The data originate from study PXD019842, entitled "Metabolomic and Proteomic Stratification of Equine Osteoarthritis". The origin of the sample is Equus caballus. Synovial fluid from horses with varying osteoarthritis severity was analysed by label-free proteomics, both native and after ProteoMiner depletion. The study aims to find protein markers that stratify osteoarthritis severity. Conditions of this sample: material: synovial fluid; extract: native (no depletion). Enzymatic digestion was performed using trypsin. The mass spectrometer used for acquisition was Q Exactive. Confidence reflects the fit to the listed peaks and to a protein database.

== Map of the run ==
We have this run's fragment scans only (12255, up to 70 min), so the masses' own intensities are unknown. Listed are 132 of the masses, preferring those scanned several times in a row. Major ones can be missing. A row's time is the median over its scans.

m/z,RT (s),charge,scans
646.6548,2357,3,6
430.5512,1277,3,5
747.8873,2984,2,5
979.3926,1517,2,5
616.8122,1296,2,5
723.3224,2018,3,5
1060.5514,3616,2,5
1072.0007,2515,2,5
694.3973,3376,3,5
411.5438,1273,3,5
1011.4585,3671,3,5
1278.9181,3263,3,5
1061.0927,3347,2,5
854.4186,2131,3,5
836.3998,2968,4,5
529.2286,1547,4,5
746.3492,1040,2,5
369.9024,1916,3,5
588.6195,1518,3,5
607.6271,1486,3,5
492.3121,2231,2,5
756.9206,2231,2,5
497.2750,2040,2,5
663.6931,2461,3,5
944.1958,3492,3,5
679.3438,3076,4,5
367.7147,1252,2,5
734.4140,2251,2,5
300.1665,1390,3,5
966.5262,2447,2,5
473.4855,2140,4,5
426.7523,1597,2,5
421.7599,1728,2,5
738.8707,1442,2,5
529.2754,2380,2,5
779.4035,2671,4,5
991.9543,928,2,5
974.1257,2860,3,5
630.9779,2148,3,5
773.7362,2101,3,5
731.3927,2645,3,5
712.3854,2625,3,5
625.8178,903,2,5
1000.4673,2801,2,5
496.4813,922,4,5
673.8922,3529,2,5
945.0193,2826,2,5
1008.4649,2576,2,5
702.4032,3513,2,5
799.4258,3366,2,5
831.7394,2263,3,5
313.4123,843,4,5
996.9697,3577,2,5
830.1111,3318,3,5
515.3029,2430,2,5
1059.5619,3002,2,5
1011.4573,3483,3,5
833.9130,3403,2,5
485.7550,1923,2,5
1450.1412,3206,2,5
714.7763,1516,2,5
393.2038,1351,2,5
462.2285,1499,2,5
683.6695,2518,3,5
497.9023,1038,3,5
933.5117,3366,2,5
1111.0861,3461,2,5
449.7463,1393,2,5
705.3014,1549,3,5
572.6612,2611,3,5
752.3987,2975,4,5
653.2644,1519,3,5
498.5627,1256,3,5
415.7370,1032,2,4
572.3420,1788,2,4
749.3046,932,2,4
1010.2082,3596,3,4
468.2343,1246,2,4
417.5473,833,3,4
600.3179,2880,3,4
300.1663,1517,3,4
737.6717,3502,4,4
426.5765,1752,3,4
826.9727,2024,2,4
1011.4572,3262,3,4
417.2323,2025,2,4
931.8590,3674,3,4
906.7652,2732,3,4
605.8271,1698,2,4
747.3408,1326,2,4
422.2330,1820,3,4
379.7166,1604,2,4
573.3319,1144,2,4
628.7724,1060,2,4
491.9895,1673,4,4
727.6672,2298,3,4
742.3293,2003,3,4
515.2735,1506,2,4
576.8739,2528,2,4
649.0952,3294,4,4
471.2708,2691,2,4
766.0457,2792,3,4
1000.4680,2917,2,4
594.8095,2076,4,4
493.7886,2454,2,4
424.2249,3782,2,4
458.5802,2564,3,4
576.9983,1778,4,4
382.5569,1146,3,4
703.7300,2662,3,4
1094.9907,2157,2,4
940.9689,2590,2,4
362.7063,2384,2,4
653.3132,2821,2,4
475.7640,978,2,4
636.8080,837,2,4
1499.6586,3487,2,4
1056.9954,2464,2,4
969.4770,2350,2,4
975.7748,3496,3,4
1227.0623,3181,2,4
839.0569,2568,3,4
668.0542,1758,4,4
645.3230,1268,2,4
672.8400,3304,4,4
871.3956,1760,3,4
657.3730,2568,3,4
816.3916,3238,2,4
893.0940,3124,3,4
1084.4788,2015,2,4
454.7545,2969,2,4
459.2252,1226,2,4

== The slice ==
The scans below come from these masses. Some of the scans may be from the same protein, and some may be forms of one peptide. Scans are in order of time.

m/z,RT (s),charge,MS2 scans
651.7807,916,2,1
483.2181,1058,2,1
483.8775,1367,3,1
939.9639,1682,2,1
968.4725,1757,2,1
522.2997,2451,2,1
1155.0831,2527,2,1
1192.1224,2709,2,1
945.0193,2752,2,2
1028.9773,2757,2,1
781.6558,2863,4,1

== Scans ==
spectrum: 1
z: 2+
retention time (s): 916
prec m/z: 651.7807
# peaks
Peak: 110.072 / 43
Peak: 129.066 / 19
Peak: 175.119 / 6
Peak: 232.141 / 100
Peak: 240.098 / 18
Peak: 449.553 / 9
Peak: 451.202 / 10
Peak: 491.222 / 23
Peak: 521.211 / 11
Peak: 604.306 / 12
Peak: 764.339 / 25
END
Annotation: {"immonium H": 110.07, "y1": 175.12, "y2": 232.14, "b2-H2O": 240.10, "y8++": 451.20, "y5": 491.22, "b5-H2O": 521.21, "y6": 604.31, "y7": 764.34}
Peptide candidates:
- EQGSHC[+57.0215]ISGN[+0.9840]GR (0.99)
Protein: Alpha-2-macroglobulin (A2M, F6RI47)

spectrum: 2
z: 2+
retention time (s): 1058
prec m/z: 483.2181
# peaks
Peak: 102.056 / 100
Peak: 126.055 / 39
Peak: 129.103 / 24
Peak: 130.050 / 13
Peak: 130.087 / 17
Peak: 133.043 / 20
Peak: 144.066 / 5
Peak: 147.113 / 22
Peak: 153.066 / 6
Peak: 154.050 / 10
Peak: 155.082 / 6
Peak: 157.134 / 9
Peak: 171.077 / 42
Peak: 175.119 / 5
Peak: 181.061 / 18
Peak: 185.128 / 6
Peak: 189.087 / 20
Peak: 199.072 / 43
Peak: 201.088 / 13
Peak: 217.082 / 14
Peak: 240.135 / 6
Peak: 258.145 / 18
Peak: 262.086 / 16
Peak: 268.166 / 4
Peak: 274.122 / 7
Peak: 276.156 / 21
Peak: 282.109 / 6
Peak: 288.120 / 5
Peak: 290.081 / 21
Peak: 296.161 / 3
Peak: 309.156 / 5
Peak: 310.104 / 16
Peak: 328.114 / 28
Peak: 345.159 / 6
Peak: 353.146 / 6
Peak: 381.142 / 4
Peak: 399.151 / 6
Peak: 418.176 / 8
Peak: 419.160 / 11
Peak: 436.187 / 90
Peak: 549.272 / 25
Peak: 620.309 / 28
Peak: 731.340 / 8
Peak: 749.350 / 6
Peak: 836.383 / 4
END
Annotation: {"a1": 102.06, "y1-H2O": 129.10, "y1-NH3": 130.09, "immonium C(cam)": 133.04, "y1": 147.11, "internal AI-CO": 157.13, "internal AI": 185.13, "a2": 189.09, "b2-H2O": 199.07, "internal EA": 201.09, "b2": 217.08, "y2-H2O": 258.15, "internal C[+57.0215]E-CO": 262.09, "internal IC[+57.0215]": 274.12, "y2": 276.16, "internal SEA": 288.12, "internal C[+57.0215]E": 290.08, "b3-H2O": 328.11, "internal AIC[+57.0215]": 345.16, "b4-H2O": 399.15, "y3-H2O": 418.18, "y3-NH3": 419.16, "y3": 436.19, "y4": 549.27, "y5": 620.31, "y6-H2O": 731.34, "y6": 749.35, "y7": 836.38}
Peptide candidates:
- ESEAIC[+57.0215]EK (0.99)
Protein: Alpha-2-macroglobulin (A2M, F6RI47)

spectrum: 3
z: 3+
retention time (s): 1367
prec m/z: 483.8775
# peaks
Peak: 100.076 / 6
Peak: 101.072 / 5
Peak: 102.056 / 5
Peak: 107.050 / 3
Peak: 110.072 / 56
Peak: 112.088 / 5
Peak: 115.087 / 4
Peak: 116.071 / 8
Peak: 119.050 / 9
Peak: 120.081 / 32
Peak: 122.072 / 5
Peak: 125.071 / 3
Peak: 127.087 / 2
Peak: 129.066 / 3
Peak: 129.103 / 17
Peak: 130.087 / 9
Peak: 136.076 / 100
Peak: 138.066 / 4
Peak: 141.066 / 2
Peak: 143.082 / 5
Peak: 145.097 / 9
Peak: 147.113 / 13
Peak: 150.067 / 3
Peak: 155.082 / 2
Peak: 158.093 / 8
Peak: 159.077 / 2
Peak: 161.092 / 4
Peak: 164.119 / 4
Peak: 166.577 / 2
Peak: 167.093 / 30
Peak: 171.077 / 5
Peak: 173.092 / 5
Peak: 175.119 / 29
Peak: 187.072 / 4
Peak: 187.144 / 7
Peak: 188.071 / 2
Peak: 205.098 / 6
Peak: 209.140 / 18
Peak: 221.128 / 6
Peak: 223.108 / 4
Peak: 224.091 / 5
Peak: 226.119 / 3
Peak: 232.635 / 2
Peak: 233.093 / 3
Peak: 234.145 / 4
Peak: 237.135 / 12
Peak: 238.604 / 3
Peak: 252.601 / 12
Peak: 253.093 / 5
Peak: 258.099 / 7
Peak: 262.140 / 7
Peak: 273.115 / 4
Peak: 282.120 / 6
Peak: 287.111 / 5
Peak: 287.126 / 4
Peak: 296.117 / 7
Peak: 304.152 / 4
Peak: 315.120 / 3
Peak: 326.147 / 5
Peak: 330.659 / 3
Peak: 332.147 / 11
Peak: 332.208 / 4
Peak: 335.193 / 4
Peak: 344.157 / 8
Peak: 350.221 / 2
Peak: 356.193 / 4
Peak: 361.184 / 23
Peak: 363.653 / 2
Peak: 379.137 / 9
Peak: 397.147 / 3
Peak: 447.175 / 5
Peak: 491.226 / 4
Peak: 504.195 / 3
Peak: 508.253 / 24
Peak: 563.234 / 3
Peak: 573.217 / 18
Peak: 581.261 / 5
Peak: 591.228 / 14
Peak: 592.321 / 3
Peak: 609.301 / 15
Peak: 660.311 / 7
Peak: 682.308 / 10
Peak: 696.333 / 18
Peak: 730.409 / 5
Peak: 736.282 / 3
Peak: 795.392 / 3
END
Annotation: {"immonium E": 102.06, "immonium H": 110.07, "immonium R-NH3": 112.09, "immonium F": 120.08, "immonium Y": 136.08, "y1-NH3": 158.09, "internal GE-CO": 159.08, "b2++": 166.58, "a1": 167.09, "y1": 175.12, "internal GE": 187.07, "internal FG": 205.10, "b3++": 224.09, "b4++": 252.60, "internal HD": 253.09, "b5-H2O++": 287.11, "b5++": 296.12, "a2": 304.15, "b2": 332.15, "y3-NH3": 344.16, "y3": 361.18, "internal HDGS": 397.15, "b3": 447.18, "y4-NH3": 491.23, "b4": 504.20, "y4": 508.25, "a5": 563.23, "b5-H2O": 573.22, "b5": 591.23, "y5": 609.30, "y6": 696.33, "b6-H2O": 736.28}
Peptide candidates:
- [+57.0215]-HHDGSYSTFGER (0.60)
- HH[+57.0215]DGSYSTFGER (0.10)
Protein: Alpha-2-macroglobulin (A2M, F6RI47), if the peptide is right

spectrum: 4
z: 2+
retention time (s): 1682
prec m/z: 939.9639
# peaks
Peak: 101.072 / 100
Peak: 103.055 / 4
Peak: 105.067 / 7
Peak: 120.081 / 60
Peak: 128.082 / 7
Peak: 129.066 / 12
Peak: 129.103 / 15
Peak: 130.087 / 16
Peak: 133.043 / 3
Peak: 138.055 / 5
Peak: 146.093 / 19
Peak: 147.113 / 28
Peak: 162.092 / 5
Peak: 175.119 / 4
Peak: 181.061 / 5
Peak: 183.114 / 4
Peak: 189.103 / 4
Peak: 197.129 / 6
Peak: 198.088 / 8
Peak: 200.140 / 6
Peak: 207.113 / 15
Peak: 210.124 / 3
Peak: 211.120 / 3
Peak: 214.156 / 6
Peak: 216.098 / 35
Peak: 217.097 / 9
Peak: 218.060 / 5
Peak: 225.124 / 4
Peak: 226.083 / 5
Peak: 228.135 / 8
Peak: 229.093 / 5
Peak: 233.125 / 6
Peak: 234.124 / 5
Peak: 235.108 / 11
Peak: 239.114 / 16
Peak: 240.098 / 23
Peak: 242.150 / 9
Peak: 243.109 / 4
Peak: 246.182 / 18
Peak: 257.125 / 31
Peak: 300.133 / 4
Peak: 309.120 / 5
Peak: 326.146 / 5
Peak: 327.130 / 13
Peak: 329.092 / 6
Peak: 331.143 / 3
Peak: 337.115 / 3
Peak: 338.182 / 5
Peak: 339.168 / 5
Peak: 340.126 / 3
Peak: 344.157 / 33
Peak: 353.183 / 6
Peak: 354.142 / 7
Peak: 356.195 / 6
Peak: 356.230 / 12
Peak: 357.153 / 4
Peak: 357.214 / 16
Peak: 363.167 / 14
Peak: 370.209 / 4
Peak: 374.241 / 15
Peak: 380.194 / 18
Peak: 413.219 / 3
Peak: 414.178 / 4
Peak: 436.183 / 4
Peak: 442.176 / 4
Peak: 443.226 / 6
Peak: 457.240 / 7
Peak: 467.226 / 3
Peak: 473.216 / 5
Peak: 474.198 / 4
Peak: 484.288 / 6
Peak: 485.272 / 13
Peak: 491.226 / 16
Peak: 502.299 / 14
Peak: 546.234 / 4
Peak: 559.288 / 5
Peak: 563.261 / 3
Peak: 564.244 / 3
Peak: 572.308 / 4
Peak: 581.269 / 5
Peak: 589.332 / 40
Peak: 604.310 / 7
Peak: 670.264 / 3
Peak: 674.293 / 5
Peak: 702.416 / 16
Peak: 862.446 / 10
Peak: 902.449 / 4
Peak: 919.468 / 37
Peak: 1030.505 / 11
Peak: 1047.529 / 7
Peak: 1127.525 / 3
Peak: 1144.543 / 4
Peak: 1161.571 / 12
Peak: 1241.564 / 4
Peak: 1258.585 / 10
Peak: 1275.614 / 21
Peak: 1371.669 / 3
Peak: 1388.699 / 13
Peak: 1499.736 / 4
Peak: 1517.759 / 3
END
Annotation: {"immonium Q": 101.07, "immonium F": 120.08, "y1-H2O": 129.10, "y1-NH3": 130.09, "immonium C(cam)": 133.04, "y1": 147.11, "internal SQ-H2O": 198.09, "internal LN-CO": 200.14, "a2": 207.11, "internal QL-CO": 214.16, "internal SQ": 216.10, "b2-H2O": 217.10, "internal GC[+57.0215]": 218.06, "internal LN": 228.14, "internal NN": 229.09, "b2": 235.11, "internal QL": 242.15, "internal NQ": 243.11, "y2": 246.18, "internal QQ": 257.13, "internal NQG": 300.13, "internal SQQ-H2O": 326.15, "internal GC[+57.0215]L": 331.14, "internal SQQ": 344.16, "internal QLN": 356.20, "y3-H2O": 356.23, "internal NNQ": 357.15, "y3-NH3": 357.21, "b3": 363.17, "internal QQL": 370.21, "y3": 374.24, "internal SQQV": 443.23, "internal SQQL": 457.24, "b4-H2O": 473.22, "b4-NH3": 474.20, "y4-H2O": 484.29, "y4-NH3": 485.27, "b4": 491.23, "y4": 502.30, "y5-NH3": 572.31, "y5": 589.33, "b5": 604.31, "y6": 702.42, "y7": 862.45, "y8-NH3": 902.45, "y8": 919.47, "y9-NH3": 1030.51, "y9": 1047.53, "y10-NH3": 1144.54, "y10": 1161.57, "y11-NH3": 1258.59, "y11": 1275.61, "y12-NH3": 1371.67, "y12": 1388.70, "y13-NH3": 1499.74}
Peptide candidates:
- FSQQLNNQGC[+57.0215]LSQQVK (0.99)
Protein: Alpha-2-macroglobulin (A2M, F6RI47)

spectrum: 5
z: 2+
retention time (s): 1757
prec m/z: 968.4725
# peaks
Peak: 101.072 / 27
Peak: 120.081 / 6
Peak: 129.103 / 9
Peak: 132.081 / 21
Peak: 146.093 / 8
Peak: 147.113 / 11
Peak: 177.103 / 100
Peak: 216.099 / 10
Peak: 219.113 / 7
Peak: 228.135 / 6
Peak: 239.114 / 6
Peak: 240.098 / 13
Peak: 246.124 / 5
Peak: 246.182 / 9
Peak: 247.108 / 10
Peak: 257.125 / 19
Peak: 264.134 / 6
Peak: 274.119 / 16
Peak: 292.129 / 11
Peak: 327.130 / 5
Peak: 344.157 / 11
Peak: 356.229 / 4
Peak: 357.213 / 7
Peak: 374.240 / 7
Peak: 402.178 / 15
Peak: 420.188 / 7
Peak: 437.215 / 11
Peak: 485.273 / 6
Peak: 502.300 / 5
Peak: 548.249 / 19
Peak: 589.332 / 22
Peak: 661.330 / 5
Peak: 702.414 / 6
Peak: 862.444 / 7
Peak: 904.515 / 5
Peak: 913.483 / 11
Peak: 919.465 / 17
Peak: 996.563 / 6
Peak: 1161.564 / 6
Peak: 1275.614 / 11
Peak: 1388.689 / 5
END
Against scan 4, this peptide measures about 57.02 Da heavier. The peaks in common include scan 4's y4, y5, y6, y7, y8, y10, y11 and y12. Shifted by that mass: that scan's b2 to 292.13, b3 to 420.19, b4 to 548.25, b5 to 661.33.
Annotation: {"immonium Q": 101.07, "immonium F": 120.08, "y1-H2O": 129.10, "y1": 147.11, "a1": 177.10, "internal SQ": 216.10, "internal LN": 228.14, "y2": 246.18, "internal QQ": 257.13, "a2": 264.13, "b2-H2O": 274.12, "b2": 292.13, "internal SQQ": 344.16, "y3-H2O": 356.23, "y3-NH3": 357.21, "y3": 374.24, "b3-H2O": 402.18, "b3": 420.19, "y4-NH3": 485.27, "y4": 502.30, "b4": 548.25, "y5": 589.33, "b5": 661.33, "y6": 702.41, "y7": 862.44, "y8": 919.47, "y10": 1161.56, "y11": 1275.61, "y12": 1388.69}
Peptide candidates:
- [+57.0215]-FSQQLNNQGC[+57.0215]LSQQVK (0.70)
Protein: Alpha-2-macroglobulin (A2M, F6RI47), if the peptide is right

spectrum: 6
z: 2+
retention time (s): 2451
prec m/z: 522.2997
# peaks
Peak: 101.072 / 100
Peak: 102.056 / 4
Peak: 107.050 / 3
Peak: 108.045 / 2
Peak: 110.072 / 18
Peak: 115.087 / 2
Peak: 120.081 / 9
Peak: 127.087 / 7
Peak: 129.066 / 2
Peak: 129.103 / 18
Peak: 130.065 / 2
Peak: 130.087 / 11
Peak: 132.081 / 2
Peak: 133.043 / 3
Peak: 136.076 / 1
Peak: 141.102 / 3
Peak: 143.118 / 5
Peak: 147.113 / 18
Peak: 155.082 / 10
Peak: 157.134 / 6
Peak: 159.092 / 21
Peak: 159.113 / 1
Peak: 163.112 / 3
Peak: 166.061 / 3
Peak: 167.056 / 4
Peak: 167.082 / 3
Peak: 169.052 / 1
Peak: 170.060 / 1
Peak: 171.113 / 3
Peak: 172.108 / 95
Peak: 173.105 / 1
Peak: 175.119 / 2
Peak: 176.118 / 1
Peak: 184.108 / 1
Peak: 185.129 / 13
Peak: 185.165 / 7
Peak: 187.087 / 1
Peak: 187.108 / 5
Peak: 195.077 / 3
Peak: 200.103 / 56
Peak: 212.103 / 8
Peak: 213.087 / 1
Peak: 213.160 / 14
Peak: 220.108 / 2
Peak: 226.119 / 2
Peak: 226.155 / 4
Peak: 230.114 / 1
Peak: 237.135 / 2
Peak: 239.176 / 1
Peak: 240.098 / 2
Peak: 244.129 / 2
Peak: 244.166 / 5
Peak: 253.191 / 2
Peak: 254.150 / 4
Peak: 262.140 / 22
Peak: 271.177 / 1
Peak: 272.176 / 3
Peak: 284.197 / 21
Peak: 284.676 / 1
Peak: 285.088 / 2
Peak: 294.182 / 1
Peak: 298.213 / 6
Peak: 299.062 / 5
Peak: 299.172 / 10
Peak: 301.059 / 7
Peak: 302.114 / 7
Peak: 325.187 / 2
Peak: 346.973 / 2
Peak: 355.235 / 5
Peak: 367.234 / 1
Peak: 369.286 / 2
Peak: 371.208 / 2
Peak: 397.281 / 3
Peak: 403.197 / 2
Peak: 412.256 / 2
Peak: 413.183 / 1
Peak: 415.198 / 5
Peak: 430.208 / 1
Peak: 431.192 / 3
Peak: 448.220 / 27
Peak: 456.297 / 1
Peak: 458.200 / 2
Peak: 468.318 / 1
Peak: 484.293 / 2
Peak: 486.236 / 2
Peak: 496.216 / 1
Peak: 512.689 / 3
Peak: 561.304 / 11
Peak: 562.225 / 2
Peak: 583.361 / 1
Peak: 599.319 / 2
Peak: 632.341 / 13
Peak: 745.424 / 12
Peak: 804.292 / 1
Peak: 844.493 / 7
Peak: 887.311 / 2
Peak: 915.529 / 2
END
Annotation: {"a1": 101.07, "b1": 129.07, "y1-H2O": 129.10, "y1-NH3": 130.09, "internal AV-CO": 143.12, "y1": 147.11, "internal LA-CO": 157.13, "immonium W": 159.09, "internal AV": 171.11, "a2": 172.11, "internal LA": 185.13, "internal VL-CO": 185.17, "b2": 200.10, "internal VL": 213.16, "y2-H2O": 244.13, "y2": 262.14, "a3": 271.18, "internal AVL": 284.20, "internal LAL": 298.21, "b3": 299.17, "internal WD": 302.11, "internal AVLA": 355.24, "internal ALW": 371.21, "internal VLAL": 397.28, "b4": 412.26, "internal LWD": 415.20, "y3-H2O": 430.21, "y3-NH3": 431.19, "y3": 448.22, "internal LALW": 484.29, "internal ALWD": 486.24, "y4": 561.30, "y5": 632.34, "y6": 745.42, "y7": 844.49, "y8": 915.53}
Peptide candidates:
- [+57.0215]-AAVLALWDK (0.85)
Protein: Hemoglobin subunit beta (HBB, P02062) (or a close relative)

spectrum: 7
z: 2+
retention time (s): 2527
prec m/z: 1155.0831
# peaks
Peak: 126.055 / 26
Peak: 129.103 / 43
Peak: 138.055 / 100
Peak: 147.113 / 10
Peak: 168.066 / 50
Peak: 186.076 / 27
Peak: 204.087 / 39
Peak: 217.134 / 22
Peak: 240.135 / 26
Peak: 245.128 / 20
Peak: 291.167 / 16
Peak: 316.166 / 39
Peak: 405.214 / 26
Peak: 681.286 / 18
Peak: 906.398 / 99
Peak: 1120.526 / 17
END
Annotation: {"y1-H2O": 129.10, "y1": 147.11, "b2-H2O": 240.14, "y3": 291.17, "internal PFA": 316.17, "b3": 405.21, "y6": 681.29, "y8": 906.40, "y10": 1120.53}
Peptide candidates:
- EKFPFALEVQTLPQTC[+57.0215]EGSK (0.90)
Protein: Alpha-2-macroglobulin (A2M, F6RI47)

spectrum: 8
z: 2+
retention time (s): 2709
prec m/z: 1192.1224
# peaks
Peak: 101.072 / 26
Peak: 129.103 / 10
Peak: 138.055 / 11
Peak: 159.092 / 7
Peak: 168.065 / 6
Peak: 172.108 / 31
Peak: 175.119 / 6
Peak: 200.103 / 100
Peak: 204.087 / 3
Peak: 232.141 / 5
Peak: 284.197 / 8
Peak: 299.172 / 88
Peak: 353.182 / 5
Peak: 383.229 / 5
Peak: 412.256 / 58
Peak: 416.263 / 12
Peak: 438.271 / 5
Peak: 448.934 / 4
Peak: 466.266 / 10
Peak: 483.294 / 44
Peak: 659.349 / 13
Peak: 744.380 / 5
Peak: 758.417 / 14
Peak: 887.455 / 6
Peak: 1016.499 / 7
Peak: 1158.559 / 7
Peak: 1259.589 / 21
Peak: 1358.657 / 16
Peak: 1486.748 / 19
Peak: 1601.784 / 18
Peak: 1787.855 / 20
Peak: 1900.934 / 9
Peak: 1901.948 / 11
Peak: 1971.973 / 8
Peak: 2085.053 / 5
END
Against scan 6, the neutral mass is about 1339.65 Da heavier. Recurring here: that scan's b2, b3 and b4. Moved by the same mass: that scan's y1 to 1486.75 (y14 here), y2 to 1601.78 (y15 here), y3 to 1787.86 (y16 here), y4 to 1900.93 (y17 here), y5 to 1971.97 (y18 here).
Annotation: {"a1": 101.07, "immonium W": 159.09, "a2": 172.11, "y1": 175.12, "b2": 200.10, "y2": 232.14, "internal AVL": 284.20, "b3": 299.17, "b4": 412.26, "y4": 416.26, "b5": 483.29, "y7": 659.35, "y8": 758.42, "y9": 887.46, "y10": 1016.50, "y12": 1259.59, "y13": 1358.66, "y14": 1486.75, "y15": 1601.78, "y16": 1787.86, "y17": 1900.93, "y17 isotope": 1901.95, "y18": 1971.97, "y19": 2085.05}
Peptide candidates:
- [+57.0215]-AAVLALWDKVNEEEVGGEALGR (0.75)
Protein: Hemoglobin subunit beta (HBB, P02062) (or a close relative), if the peptide is right

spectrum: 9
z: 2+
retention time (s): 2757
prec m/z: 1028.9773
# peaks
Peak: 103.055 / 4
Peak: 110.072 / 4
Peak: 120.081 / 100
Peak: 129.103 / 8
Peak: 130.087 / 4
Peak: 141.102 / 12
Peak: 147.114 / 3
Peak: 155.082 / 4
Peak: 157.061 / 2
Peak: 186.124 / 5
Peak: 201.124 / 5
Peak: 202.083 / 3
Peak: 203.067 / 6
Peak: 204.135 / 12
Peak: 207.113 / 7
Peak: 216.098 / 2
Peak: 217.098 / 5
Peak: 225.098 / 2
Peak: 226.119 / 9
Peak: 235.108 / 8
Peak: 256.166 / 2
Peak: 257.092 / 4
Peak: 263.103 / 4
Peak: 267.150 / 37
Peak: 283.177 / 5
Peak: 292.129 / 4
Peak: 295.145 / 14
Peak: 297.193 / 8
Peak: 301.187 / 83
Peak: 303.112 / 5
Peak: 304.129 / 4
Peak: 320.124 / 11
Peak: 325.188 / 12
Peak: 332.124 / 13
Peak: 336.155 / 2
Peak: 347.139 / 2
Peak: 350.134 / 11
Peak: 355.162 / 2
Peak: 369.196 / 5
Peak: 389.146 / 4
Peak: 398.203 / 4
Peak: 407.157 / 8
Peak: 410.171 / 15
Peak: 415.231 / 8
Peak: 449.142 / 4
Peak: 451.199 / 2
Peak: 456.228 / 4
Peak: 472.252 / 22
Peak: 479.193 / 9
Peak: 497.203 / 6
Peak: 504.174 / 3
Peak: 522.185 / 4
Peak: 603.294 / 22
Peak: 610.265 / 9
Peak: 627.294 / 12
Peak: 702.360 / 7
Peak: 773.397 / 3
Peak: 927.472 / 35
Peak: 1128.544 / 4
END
Annotation: no ion series assigned
Peptide candidates: unknown

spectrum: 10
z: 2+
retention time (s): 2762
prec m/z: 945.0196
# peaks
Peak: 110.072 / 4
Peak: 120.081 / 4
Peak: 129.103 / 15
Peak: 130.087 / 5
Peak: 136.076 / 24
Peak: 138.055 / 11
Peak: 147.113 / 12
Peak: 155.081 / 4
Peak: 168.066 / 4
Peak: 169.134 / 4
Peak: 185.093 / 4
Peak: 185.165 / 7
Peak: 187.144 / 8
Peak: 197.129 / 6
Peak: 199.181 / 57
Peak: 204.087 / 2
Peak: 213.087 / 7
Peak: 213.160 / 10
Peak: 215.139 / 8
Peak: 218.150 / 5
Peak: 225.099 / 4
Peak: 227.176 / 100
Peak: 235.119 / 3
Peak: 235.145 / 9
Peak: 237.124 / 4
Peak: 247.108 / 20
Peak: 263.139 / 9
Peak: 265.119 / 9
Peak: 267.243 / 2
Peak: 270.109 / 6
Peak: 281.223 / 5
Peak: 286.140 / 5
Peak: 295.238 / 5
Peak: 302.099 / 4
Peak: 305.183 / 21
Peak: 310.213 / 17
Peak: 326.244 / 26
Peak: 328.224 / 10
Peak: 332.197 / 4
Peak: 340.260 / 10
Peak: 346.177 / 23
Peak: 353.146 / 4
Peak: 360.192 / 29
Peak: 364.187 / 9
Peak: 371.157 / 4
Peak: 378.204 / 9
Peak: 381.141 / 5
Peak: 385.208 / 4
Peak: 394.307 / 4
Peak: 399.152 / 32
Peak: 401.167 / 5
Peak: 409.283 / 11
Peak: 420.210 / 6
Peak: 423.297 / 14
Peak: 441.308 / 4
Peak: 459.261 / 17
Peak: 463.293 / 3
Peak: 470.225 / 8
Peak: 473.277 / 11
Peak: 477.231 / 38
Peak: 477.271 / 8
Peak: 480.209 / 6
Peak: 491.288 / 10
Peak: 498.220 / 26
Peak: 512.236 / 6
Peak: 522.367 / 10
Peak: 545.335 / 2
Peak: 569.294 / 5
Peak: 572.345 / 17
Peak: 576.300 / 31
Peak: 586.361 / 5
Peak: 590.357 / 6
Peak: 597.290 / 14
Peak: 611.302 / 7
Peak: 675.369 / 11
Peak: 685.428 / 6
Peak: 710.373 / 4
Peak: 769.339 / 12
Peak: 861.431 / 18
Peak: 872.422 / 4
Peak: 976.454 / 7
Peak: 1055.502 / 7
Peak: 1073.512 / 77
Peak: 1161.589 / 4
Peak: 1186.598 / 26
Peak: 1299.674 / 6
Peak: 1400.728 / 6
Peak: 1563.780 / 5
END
Annotation: {"y1-H2O": 129.10, "y1-NH3": 130.09, "immonium Y": 136.08, "y1": 147.11, "internal PD-CO": 185.09, "internal LV-CO": 185.17, "internal TI-CO": 187.14, "internal TI-H2O": 197.13, "a2": 199.18, "internal PD": 213.09, "internal LV": 213.16, "internal TI": 215.14, "y2": 218.15, "b2": 227.18, "internal VY-CO": 235.15, "internal YT-CO": 237.12, "internal YT-H2O": 247.11, "internal VY": 263.14, "internal YT": 265.12, "internal PDG": 270.11, "internal GEV": 286.14, "internal DGE": 302.10, "y3": 305.18, "internal TIL-H2O": 310.21, "b3": 326.24, "internal TIL": 328.22, "internal VYT-H2O": 346.18, "internal YTI-H2O": 360.19, "internal VYT": 364.19, "internal YTI": 378.20, "internal GEVV": 385.21, "internal PDGE": 399.15, "internal DGEV": 401.17, "y4": 420.21, "y5": 477.23, "internal LVYT": 477.27, "internal YTIL": 491.29, "internal PDGEV": 498.22, "b5-H2O": 572.35, "y6": 576.30, "b5": 590.36, "internal PDGEVV": 597.29, "y7": 675.37, "b6-H2O": 685.43, "y9": 861.43, "y10": 976.45, "y11-H2O": 1055.50, "y11": 1073.51, "y12": 1186.60, "y13": 1299.67, "y14": 1400.73, "y15": 1563.78}
Peptide candidates:
- LLVYTILPDGEVVGDSAK (0.99)
Protein: Alpha-2-macroglobulin (A2M, F6RI47)

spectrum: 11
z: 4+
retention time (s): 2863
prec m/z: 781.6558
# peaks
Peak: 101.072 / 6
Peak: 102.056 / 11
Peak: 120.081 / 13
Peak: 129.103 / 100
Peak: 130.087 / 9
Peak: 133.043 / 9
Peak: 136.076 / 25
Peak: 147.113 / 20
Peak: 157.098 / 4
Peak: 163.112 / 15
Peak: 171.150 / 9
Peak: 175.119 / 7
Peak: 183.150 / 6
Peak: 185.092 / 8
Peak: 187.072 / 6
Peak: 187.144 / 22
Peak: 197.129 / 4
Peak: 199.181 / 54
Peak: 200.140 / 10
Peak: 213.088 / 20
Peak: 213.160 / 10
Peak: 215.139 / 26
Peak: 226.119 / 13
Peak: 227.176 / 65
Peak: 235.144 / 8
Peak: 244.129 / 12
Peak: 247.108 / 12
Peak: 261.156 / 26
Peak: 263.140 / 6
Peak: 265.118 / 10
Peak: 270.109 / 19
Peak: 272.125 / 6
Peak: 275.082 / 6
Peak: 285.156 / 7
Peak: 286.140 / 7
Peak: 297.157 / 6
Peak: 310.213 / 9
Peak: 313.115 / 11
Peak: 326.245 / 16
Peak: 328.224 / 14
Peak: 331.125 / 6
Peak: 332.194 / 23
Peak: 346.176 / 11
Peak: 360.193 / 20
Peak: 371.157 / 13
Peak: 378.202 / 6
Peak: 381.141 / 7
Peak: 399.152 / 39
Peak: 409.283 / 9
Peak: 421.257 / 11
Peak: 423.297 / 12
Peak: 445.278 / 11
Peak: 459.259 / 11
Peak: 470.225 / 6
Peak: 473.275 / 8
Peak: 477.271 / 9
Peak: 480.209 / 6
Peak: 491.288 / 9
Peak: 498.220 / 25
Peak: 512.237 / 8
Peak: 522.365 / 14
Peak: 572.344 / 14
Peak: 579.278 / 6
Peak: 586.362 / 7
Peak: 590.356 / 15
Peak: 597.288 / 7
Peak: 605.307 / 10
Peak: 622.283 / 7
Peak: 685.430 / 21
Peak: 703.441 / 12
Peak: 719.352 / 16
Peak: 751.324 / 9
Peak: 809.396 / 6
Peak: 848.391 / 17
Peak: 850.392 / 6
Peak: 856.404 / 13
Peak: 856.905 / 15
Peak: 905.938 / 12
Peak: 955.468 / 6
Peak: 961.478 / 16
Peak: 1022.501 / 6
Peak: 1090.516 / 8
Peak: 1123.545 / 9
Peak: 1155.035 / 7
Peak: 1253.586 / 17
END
Relative to scan 10, this peptide measures about 1234.57 Da heavier. The peaks in common include that scan's b2, b3, b5 and y1.
Annotation: {"immonium E": 102.06, "y1-H2O": 129.10, "y1-NH3": 130.09, "immonium C(cam)": 133.04, "immonium Y": 136.08, "y1": 147.11, "a2": 199.18, "b2": 227.18, "y2-NH3": 244.13, "y2": 261.16, "internal PDG": 270.11, "internal VGD": 272.13, "internal GEV": 286.14, "internal TIL-H2O": 310.21, "b3": 326.25, "internal TIL": 328.22, "internal GDSA": 331.13, "y3": 332.19, "internal YTI-H2O": 360.19, "internal YTI": 378.20, "internal PDGE": 399.15, "y4": 445.28, "internal LVYT": 477.27, "internal YTIL": 491.29, "internal PDGEV": 498.22, "b5-H2O": 572.34, "b5": 590.36, "internal PDGEVV": 597.29, "y5": 605.31, "b6-H2O": 685.43, "b6": 703.44, "y6": 719.35, "y7": 848.39, "y15++": 856.40, "y15++ isotope": 856.91, "y16++": 905.94, "y17++": 955.47, "y8": 961.48, "y9": 1090.52, "y10": 1253.59}
Peptide candidates:
- LLVYTILPDGEVVGDSAKYEIENC[+57.0215]LANK (0.99)
Protein: Alpha-2-macroglobulin (A2M, F6RI47)

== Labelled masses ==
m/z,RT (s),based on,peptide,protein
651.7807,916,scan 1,EQGSHC[+57.0215]ISGN[+0.9840]GR,A2M
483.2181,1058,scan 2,ESEAIC[+57.0215]EK,A2M
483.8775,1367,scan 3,[+57.0215]-HHDGSYSTFGER (uncertain),"A2M, if the peptide is right"
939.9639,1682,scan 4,FSQQLNNQGC[+57.0215]LSQQVK,A2M
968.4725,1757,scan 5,[+57.0215]-FSQQLNNQGC[+57.0215]LSQQVK (uncertain),"A2M, if the peptide is right"
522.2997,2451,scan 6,[+57.0215]-AAVLALWDK,HBB (or a close relative)
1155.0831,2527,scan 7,EKFPFALEVQTLPQTC[+57.0215]EGSK,A2M
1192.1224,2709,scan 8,[+57.0215]-AAVLALWDKVNEEEVGGEALGR (uncertain),"HBB (or a close relative), if the peptide is right"
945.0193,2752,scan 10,LLVYTILPDGEVVGDSAK,A2M
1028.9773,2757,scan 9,unknown,-
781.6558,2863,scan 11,LLVYTILPDGEVVGDSAKYEIENC[+57.0215]LANK,A2M

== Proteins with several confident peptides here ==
- Scans 1, 2, 4, 7, 10 and 11: 6 peptides of Alpha-2-macroglobulin (A2M, F6RI47). These scans cover residues 282-305, 540-567, 845-856 and 1339-1358 of its 1476 residues. Scans 3 and 5 may belong here too.